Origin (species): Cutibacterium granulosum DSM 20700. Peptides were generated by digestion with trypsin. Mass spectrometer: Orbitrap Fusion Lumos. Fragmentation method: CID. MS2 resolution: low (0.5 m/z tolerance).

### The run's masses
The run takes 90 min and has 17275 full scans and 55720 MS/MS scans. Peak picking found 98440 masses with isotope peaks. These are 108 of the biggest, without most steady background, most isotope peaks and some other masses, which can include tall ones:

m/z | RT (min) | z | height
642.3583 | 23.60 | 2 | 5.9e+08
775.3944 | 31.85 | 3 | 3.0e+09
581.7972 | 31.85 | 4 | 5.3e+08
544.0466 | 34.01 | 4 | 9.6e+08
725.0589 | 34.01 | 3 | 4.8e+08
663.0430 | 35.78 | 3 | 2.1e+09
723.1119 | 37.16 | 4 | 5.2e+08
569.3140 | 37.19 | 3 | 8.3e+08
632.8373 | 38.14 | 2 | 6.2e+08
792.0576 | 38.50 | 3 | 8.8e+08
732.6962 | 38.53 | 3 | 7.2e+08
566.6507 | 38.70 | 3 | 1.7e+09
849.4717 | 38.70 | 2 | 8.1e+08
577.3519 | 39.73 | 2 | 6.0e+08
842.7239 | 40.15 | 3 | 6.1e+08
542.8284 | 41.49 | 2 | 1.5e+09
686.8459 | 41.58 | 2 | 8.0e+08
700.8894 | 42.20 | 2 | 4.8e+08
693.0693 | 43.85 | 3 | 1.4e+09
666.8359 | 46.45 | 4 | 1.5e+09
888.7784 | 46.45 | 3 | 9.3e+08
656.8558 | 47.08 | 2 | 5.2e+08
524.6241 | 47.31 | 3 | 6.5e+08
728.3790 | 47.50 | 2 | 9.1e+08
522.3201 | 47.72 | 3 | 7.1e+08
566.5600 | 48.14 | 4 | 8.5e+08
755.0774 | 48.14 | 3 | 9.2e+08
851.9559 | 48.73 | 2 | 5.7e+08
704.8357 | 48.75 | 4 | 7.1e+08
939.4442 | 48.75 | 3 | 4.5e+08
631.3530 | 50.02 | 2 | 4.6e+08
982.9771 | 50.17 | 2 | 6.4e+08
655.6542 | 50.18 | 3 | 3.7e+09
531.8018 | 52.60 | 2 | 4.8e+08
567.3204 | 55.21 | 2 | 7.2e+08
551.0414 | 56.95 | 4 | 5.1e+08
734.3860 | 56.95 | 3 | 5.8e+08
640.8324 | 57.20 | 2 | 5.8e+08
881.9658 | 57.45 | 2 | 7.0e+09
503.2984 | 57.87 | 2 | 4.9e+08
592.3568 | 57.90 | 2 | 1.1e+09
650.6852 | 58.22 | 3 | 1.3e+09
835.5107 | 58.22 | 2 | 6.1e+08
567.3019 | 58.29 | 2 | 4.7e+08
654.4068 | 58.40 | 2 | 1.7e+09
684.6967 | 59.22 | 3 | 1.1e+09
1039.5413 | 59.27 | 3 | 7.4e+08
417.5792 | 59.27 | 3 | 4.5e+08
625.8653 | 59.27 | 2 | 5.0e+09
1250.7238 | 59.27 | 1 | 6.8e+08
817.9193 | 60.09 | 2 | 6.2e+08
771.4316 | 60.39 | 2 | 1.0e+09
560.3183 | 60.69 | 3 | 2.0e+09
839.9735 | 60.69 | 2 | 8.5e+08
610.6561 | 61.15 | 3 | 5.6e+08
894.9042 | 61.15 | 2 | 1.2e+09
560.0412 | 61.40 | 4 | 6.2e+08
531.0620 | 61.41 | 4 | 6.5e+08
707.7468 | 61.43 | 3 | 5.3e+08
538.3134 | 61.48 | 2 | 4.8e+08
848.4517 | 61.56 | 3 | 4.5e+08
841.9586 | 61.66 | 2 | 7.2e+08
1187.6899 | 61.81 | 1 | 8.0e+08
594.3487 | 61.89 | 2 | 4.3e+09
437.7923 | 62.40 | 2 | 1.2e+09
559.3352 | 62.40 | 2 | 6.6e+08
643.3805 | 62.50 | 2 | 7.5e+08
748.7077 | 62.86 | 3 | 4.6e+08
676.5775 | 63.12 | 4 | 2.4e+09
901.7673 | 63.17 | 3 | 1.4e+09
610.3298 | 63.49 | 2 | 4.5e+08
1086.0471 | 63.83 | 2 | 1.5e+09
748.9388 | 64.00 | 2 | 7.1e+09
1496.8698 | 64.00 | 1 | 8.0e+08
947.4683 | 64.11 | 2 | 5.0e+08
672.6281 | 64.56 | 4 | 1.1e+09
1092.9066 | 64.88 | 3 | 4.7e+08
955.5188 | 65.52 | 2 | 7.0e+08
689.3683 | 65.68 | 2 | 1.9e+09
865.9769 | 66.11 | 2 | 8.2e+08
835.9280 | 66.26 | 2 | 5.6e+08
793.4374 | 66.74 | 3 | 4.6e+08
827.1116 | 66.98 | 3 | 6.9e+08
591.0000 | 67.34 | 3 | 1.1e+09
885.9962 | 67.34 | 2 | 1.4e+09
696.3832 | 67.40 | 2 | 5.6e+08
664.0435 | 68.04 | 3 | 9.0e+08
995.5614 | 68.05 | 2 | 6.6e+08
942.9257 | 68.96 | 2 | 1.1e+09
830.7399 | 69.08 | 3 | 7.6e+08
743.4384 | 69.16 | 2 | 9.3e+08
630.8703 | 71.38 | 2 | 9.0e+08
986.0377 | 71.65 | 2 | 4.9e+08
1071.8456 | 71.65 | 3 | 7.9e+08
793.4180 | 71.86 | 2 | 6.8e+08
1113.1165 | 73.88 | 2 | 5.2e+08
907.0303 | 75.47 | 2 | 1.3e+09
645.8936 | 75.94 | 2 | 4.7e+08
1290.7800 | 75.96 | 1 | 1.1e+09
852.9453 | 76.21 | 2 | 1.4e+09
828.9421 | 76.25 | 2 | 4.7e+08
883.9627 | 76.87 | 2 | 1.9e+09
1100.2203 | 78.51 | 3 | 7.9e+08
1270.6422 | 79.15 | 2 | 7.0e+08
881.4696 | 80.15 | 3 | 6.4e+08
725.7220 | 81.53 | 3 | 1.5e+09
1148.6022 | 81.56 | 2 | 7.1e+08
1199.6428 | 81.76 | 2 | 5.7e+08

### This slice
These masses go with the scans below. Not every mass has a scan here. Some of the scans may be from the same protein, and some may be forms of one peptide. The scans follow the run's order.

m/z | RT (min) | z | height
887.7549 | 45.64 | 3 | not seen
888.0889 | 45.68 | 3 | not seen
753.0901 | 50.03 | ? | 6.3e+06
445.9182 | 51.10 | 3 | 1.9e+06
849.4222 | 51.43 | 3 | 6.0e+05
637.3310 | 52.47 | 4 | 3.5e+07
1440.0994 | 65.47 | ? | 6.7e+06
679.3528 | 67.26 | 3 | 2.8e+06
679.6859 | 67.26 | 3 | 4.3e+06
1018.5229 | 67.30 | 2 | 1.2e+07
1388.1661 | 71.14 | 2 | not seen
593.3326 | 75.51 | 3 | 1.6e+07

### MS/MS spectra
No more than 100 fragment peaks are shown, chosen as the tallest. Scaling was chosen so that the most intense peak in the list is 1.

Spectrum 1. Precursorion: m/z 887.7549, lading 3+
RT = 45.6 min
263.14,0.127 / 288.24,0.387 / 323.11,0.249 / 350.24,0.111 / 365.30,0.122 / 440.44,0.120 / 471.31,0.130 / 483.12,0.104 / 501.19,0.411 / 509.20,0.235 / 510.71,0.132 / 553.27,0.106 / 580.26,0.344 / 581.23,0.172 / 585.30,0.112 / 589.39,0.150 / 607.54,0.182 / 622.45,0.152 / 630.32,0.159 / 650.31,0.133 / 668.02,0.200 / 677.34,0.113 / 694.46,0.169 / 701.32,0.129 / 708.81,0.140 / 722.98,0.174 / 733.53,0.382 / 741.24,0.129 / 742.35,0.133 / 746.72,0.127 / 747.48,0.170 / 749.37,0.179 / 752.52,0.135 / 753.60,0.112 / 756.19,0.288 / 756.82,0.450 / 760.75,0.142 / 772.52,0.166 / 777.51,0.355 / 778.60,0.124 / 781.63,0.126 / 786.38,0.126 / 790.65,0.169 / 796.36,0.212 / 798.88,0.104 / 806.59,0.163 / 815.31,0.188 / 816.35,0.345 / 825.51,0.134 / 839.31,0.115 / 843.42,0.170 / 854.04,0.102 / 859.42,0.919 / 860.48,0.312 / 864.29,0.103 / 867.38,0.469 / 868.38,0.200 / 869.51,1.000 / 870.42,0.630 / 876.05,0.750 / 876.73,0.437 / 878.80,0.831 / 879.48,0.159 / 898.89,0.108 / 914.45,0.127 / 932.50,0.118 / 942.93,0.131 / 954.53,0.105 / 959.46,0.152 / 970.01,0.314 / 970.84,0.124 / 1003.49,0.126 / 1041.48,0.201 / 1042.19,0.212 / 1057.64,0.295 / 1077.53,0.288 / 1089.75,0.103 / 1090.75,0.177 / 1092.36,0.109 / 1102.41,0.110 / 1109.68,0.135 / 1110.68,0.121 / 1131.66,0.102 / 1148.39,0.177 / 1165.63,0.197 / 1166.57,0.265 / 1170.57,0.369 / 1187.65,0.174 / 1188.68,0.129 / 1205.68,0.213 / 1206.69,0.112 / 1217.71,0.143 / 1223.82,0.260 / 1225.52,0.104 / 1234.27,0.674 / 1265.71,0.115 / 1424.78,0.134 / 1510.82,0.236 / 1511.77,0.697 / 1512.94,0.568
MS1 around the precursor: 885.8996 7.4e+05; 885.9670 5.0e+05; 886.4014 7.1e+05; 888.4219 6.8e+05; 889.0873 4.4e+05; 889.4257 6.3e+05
Assignment: GHGAWAGGPC[Carbamidomethyl]VDEGSPIHVSTVSDLR - 0.99
Source protein: Histidinol-phosphatase (H641_02098, U1F1X5)
Assigned peaks: {"1234.27": "y_24²⁺", "876.73": "y_8", "288.24": "y_2", "777.51": "y_7", "580.26": "b_6", "1223.82": "y_11", "323.11": "b_4", "509.20": "b_5", "1205.68": "y_23²⁺ or y_11-H2O", "1041.48": "y_20²⁺", "1165.63": "b_12", "1187.65": "b_24²⁺", "581.23": "b_6 13C", "694.46": "b_8", "806.59": "y_15²⁺", "589.39": "y_5", "1109.68": "y_10-NH3", "942.93": "b_19²⁺", "778.60": "y_7 13C", "1110.68": "y_10-NH3 13C"}

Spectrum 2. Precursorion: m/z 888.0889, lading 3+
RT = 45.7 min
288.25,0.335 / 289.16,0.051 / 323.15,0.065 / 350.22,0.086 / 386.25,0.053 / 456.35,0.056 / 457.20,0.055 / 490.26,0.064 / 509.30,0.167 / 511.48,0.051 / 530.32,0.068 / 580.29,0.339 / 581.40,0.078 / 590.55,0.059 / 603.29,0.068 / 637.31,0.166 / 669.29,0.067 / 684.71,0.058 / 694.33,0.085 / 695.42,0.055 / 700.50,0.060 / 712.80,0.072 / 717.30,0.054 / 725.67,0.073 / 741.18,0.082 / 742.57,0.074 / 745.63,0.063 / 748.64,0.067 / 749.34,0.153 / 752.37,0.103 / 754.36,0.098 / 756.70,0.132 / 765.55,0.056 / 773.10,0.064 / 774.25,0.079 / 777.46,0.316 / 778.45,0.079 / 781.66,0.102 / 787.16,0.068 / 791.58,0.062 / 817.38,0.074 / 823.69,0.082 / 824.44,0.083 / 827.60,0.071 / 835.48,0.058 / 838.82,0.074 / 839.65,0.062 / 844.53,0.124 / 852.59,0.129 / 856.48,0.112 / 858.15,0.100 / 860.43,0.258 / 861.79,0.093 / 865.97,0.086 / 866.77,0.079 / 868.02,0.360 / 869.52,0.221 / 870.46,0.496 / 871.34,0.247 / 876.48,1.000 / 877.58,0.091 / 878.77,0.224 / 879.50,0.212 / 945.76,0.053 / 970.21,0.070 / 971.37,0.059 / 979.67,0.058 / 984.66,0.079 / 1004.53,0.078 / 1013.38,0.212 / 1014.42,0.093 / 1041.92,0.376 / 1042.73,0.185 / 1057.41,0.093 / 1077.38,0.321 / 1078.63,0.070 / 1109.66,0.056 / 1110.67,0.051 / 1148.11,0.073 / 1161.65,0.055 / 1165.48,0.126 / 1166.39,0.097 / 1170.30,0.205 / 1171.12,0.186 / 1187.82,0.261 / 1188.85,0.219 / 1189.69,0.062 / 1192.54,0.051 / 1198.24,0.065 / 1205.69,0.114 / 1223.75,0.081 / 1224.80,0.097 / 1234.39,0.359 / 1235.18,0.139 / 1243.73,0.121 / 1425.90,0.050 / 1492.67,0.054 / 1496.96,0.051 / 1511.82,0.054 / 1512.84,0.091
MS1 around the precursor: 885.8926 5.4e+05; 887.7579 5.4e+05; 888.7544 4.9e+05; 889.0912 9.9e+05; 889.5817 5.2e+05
Assignment: GHGAWAGGPC[Carbamidomethyl]VDEGSPIHVSTVSDLR picked at isotope +1 - 0.99
Source protein: Histidinol-phosphatase (H641_02098, U1F1X5)
Assigned peaks: {"876.48": "y_8", "1041.92": "y_20²⁺", "1234.39": "y_24²⁺", "580.29": "b_6", "288.25": "y_2", "1077.38": "y_21²⁺", "777.46": "y_7", "1187.82": "b_24²⁺", "1013.38": "y_19²⁺ or y_9", "1170.30": "y_22²⁺", "509.30": "b_5", "637.31": "b_7", "749.34": "y_14²⁺", "1165.48": "b_12", "1205.69": "y_23²⁺ or y_11-H2O", "1166.39": "b_12 13C", "877.58": "y_8 13C", "694.33": "b_8", "1223.75": "y_11", "778.45": "y_7 13C", "984.66": "y_18²⁺", "581.40": "b_6 13C", "323.15": "b_4", "490.26": "y_4", "1109.66": "y_10-NH3", "386.25": "y_3-NH3"}

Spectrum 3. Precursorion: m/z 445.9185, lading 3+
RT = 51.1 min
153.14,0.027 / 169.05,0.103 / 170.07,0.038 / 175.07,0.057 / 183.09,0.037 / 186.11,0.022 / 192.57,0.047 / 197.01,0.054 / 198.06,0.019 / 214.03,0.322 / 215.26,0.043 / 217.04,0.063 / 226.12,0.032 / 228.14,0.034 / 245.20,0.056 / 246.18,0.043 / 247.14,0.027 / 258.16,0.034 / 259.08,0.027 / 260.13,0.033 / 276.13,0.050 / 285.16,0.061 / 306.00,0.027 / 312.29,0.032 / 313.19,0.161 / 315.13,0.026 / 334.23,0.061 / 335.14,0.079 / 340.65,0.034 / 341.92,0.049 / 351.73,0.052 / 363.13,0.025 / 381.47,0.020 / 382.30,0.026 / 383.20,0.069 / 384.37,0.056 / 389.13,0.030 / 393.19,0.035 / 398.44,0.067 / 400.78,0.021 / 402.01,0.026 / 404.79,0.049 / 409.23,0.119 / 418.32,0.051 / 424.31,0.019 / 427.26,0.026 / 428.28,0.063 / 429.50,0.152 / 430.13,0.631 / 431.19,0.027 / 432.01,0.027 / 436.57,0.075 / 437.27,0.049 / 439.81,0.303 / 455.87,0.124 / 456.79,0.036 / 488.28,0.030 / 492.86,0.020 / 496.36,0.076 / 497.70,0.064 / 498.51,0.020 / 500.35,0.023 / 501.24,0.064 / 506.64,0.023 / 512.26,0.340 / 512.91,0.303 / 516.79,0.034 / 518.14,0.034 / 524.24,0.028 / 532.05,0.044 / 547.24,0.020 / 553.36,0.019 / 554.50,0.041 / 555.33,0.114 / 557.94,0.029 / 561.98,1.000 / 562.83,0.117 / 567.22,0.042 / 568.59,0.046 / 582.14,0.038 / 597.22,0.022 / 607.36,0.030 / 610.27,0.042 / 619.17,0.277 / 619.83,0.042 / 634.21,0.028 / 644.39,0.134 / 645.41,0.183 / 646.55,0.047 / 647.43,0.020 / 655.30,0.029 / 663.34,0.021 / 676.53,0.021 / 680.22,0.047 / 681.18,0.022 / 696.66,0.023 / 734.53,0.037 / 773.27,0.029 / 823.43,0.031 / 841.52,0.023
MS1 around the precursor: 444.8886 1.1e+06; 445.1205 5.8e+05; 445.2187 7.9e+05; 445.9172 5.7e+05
Assignment: VNVLDDLALAHR - 0.99
Source protein: Histidinol-phosphatase (H641_02098, U1F1X5)
Assigned peaks: {"561.98": "y_10²⁺", "512.26": "y_9²⁺", "214.03": "b_2", "439.81": "p-H2O³⁺", "619.17": "y_11²⁺", "313.19": "b_3", "455.87": "y_8²⁺", "409.23": "b_4-NH3", "496.36": "y_4", "383.20": "y_3", "175.07": "y_1"}

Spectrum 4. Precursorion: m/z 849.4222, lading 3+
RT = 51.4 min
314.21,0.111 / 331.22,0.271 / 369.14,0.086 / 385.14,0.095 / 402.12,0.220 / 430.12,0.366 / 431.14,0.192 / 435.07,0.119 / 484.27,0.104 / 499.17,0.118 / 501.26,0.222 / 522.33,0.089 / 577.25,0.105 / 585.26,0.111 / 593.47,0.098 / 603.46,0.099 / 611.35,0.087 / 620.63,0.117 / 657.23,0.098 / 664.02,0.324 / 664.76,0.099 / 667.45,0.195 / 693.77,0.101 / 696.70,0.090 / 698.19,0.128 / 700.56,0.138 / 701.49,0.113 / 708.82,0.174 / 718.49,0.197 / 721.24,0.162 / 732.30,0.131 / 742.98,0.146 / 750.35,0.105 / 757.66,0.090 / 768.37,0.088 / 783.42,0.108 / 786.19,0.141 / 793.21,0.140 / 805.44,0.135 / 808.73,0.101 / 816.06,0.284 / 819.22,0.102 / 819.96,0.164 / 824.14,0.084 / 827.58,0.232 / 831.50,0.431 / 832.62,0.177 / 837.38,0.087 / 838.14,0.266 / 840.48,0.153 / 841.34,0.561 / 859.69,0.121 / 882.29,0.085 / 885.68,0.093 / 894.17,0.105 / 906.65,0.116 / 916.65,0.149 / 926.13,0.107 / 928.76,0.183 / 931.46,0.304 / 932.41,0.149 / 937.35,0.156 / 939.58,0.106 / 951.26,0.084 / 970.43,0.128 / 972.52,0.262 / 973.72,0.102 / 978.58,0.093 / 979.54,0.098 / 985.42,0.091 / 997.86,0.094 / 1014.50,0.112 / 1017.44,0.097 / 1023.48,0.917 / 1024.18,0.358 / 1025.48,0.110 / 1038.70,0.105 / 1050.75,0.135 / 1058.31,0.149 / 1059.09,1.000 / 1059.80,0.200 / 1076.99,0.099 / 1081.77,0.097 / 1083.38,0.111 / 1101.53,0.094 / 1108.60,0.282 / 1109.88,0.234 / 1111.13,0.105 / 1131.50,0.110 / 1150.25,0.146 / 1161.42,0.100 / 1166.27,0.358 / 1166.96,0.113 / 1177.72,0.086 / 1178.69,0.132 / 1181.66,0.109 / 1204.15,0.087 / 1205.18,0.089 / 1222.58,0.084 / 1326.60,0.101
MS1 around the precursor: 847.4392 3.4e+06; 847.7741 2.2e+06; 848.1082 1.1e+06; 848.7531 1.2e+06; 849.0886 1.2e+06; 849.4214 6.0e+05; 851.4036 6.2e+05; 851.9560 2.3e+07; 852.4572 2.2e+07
Assignment: no confident match

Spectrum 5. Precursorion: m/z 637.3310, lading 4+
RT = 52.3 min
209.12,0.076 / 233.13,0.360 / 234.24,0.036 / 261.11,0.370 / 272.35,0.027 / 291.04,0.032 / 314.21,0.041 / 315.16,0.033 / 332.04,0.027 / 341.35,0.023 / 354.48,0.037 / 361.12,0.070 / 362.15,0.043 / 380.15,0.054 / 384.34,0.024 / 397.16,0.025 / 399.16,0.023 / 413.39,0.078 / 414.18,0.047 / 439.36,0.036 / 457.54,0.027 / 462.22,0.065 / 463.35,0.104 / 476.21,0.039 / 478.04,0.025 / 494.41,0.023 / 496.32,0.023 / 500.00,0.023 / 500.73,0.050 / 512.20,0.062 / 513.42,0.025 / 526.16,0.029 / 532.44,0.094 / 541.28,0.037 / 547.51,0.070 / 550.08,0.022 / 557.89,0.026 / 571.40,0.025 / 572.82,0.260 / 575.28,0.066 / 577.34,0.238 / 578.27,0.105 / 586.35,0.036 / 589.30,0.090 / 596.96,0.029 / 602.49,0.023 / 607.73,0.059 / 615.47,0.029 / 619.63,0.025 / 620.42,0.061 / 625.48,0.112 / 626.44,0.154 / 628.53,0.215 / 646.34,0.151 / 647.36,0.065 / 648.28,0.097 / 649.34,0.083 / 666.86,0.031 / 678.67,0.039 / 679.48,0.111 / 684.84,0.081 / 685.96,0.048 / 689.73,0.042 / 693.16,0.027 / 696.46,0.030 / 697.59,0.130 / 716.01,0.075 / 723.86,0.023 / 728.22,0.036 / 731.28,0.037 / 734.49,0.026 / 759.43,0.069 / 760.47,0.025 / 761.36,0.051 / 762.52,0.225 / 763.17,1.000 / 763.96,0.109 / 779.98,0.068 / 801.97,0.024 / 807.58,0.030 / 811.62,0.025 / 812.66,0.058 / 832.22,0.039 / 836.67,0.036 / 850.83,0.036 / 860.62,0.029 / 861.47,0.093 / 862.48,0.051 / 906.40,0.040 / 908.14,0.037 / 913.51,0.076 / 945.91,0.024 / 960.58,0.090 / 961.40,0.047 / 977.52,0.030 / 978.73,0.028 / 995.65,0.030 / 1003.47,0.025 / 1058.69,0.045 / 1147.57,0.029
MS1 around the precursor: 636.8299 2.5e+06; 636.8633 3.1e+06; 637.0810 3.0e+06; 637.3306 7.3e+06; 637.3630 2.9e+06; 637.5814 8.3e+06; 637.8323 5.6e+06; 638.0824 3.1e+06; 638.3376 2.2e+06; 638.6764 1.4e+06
Assignment: unassigned

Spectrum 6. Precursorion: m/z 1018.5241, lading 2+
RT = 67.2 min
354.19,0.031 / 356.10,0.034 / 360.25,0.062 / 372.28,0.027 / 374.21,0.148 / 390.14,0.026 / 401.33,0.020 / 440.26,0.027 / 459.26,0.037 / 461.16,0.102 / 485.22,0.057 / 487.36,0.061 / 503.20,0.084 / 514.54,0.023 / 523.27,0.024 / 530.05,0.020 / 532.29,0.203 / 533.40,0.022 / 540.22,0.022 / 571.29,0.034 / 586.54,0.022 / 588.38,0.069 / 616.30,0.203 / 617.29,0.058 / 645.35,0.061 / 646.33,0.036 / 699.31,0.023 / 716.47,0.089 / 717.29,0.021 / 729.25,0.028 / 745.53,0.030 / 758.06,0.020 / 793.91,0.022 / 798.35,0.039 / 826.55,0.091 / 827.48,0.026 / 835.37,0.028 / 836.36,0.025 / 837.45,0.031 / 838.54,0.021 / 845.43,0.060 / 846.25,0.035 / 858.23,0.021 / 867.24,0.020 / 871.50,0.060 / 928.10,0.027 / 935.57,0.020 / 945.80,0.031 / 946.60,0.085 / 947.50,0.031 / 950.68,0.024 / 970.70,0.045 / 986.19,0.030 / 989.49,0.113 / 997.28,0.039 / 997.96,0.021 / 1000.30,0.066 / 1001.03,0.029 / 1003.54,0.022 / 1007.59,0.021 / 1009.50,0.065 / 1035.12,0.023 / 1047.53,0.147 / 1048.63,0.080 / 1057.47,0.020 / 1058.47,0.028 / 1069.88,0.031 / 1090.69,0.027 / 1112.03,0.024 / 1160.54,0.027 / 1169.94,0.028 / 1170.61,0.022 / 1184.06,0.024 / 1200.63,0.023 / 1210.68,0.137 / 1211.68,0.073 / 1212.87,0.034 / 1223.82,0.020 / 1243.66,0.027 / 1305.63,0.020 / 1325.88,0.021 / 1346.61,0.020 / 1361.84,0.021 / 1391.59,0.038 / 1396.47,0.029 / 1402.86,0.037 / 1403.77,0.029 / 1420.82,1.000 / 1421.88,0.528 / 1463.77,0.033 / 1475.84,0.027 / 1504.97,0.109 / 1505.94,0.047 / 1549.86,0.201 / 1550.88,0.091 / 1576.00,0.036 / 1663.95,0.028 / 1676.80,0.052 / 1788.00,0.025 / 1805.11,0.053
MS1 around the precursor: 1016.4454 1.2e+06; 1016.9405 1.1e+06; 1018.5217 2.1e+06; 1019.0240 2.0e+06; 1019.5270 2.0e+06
Assignment: MIEIEPIYTTEAIATGAGR - 0.99
Source protein: Organic hydroperoxide resistance protein (H641_07812, U1GFJ1)
Assigned peaks: {"1420.82": "y_14", "1421.88": "y_14 13C", "532.29": "y_6", "616.30": "b_5", "1549.86": "y_15", "374.21": "b_3", "1047.53": "y_11", "1210.68": "y_12", "989.49": "b_8", "1504.97": "b_13", "461.16": "y_5", "826.55": "b_7", "1550.88": "y_15 13C", "716.47": "y_8", "946.60": "y_10", "1048.63": "y_11 13C", "1211.68": "y_12 13C", "588.38": "a_5", "360.25": "y_4", "487.36": "b_4", "645.35": "y_7", "845.43": "y_9", "617.29": "b_5 13C", "1805.11": "b_17", "1676.80": "b_15", "1505.94": "b_13 13C", "459.26": "a_4", "1402.86": "y_14-H2O", "1576.00": "b_14", "846.25": "y_9 13C", "947.50": "y_10 13C", "1090.69": "b_9", "533.40": "y_6 13C", "717.29": "y_8 13C"}

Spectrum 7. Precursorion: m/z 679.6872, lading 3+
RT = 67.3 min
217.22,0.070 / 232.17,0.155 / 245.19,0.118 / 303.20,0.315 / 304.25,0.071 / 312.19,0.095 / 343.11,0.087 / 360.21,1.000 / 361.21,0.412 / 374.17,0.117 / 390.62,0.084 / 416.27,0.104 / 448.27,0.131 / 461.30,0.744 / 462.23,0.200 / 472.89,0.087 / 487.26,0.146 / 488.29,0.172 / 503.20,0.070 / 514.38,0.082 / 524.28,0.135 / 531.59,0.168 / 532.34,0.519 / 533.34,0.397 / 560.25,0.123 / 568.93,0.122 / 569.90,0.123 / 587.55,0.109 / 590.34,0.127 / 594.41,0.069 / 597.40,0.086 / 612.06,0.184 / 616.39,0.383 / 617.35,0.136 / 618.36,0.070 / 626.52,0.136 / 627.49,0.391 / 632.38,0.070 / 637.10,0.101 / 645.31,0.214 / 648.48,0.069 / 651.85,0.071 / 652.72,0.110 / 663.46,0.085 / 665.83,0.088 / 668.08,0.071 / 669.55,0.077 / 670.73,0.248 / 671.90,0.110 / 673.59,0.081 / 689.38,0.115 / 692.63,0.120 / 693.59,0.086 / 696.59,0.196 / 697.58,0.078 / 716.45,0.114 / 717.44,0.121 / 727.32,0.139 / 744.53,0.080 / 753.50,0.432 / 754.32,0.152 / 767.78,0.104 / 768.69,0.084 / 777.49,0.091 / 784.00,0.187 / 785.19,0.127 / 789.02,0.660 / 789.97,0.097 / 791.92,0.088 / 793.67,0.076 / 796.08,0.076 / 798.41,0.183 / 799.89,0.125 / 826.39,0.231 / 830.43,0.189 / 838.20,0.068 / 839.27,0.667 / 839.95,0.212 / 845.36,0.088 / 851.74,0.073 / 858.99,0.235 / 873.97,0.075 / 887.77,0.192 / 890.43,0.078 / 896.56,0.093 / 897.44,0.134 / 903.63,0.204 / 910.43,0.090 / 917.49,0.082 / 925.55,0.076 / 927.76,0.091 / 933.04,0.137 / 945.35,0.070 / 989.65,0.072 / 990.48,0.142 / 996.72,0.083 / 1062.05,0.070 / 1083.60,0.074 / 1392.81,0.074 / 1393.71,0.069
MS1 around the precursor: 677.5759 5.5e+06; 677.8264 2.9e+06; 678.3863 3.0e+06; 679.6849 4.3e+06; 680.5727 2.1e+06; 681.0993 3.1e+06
Assignment: MIEIEPIYTTEAIATGAGR picked at isotope +1 - 0.99
Source protein: Organic hydroperoxide resistance protein (H641_07812, U1GFJ1)
Assigned peaks: {"360.21": "y_4", "461.30": "y_5", "839.27": "b_15²⁺", "532.34": "y_6", "616.39": "b_5", "303.20": "y_3", "826.39": "b_7", "645.31": "y_7", "462.23": "y_5 13C", "696.59": "b_12²⁺", "232.17": "y_2", "487.26": "b_4", "617.35": "b_5 13C", "524.28": "y_11²⁺", "245.19": "b_2", "374.17": "b_3", "716.45": "y_8", "587.55": "b_10-H2O²⁺", "896.56": "y_17²⁺", "673.59": "p-H2O³⁺", "989.65": "b_8", "651.85": "b_11-H2O²⁺", "217.22": "a_2"}

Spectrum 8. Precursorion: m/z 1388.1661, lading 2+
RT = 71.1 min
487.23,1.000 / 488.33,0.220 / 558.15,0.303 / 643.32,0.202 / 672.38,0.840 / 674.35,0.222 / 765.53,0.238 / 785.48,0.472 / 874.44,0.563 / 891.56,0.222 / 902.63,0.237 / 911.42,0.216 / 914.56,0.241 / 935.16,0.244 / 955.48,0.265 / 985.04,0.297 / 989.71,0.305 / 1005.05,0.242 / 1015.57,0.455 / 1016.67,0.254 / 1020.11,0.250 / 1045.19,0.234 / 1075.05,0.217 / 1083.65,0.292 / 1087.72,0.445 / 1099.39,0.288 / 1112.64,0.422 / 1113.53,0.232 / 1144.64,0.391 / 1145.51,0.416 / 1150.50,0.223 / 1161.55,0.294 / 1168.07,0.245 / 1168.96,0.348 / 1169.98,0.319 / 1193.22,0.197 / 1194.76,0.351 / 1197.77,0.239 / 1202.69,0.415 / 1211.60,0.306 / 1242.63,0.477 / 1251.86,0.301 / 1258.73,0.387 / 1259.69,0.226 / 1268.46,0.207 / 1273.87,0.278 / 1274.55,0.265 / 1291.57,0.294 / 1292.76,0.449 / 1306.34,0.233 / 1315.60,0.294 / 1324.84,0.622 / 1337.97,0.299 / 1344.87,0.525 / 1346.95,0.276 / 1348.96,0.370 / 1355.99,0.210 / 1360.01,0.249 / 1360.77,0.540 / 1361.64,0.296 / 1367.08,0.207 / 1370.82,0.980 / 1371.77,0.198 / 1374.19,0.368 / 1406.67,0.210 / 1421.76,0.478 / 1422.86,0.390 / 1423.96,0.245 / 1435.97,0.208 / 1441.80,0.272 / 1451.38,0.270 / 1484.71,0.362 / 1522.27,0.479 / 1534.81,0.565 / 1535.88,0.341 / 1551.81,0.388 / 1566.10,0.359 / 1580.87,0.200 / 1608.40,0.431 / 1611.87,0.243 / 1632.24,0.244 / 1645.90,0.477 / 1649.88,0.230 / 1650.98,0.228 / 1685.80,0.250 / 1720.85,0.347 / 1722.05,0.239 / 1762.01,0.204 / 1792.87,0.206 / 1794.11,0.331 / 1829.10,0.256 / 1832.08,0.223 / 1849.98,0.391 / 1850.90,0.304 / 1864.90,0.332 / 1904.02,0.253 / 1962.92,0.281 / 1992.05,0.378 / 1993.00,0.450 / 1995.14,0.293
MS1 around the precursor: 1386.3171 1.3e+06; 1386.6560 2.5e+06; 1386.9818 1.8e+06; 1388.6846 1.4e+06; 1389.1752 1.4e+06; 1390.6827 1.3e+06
Assignment: unknown

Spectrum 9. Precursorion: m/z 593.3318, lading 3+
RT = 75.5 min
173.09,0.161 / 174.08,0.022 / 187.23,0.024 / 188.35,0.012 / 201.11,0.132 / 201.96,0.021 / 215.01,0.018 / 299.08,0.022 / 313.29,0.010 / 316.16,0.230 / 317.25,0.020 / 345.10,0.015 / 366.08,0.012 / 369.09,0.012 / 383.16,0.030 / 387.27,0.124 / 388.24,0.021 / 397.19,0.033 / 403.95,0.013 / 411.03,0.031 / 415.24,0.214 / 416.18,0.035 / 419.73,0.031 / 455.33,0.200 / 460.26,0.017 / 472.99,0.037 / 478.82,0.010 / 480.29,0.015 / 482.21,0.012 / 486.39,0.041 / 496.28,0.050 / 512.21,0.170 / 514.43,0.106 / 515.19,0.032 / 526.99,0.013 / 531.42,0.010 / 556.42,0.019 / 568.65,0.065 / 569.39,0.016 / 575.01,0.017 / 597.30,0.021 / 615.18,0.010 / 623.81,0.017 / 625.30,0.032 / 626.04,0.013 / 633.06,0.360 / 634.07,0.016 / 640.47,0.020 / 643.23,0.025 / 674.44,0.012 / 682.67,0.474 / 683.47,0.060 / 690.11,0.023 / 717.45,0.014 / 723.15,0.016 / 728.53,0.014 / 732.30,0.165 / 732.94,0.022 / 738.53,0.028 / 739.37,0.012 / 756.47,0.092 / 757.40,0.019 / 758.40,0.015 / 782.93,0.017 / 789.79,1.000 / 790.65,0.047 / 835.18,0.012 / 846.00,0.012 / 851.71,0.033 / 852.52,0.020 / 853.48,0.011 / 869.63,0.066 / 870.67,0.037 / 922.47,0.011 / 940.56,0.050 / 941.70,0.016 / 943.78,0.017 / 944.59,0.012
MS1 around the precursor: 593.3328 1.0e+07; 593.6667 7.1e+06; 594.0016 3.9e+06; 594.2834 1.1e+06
Assignment: SLDVVELLAQIHDLGR - 0.99
Source protein: Allantoate amidohydrolase (H641_04861, U1FBI1)
Assigned peaks: {"789.79": "y_14²⁺", "682.67": "y_12²⁺", "633.06": "y_11²⁺", "316.16": "b_3", "415.24": "b_4", "455.33": "y_8²⁺ or y_12³⁺", "512.21": "y_9²⁺", "732.30": "y_13²⁺", "173.09": "y_3²⁺ or a_2", "201.11": "b_2", "387.27": "a_4", "514.43": "b_5", "756.47": "b_7", "869.63": "b_8", "496.28": "b_5-H2O", "940.56": "b_9", "870.67": "b_8 13C", "416.18": "b_4 13C", "397.19": "b_4-H2O", "625.30": "b_6-H2O", "419.73": "y_7²⁺", "643.23": "b_6", "597.30": "y_5", "757.40": "b_7 13C", "941.70": "b_9 13C"}

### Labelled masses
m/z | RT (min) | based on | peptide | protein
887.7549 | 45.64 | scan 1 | GHGAWAGGPC[Carbamidomethyl]VDEGSPIHVSTVSDLR | Histidinol-phosphatase (U1F1X5)
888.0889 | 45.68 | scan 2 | GHGAWAGGPC[Carbamidomethyl]VDEGSPIHVSTVSDLR picked at isotope +1 | Histidinol-phosphatase (U1F1X5)
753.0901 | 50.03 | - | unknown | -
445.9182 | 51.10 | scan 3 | VNVLDDLALAHR | Histidinol-phosphatase (U1F1X5)
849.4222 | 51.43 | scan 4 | unknown | -
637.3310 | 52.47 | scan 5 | unknown | -
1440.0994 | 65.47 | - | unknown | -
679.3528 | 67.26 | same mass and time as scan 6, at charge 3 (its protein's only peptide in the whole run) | MIEIEPIYTTEAIATGAGR | Organic hydroperoxide resistance protein (U1GFJ1) (rests on one peptide)
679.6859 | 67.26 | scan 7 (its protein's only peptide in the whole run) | MIEIEPIYTTEAIATGAGR picked at isotope +1 | Organic hydroperoxide resistance protein (U1GFJ1) (rests on one peptide)
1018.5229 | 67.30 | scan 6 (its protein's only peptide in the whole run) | MIEIEPIYTTEAIATGAGR | Organic hydroperoxide resistance protein (U1GFJ1) (rests on one peptide)
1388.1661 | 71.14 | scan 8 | unknown | -
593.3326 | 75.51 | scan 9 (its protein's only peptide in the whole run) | SLDVVELLAQIHDLGR | Allantoate amidohydrolase (U1FBI1) (rests on one peptide)

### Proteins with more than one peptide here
- Scans 1, 2 and 3: 2 peptides of Histidinol-phosphatase (H641_02098, U1F1X5). These scans cover residues 2-13 and 130-155 of its 266 residues.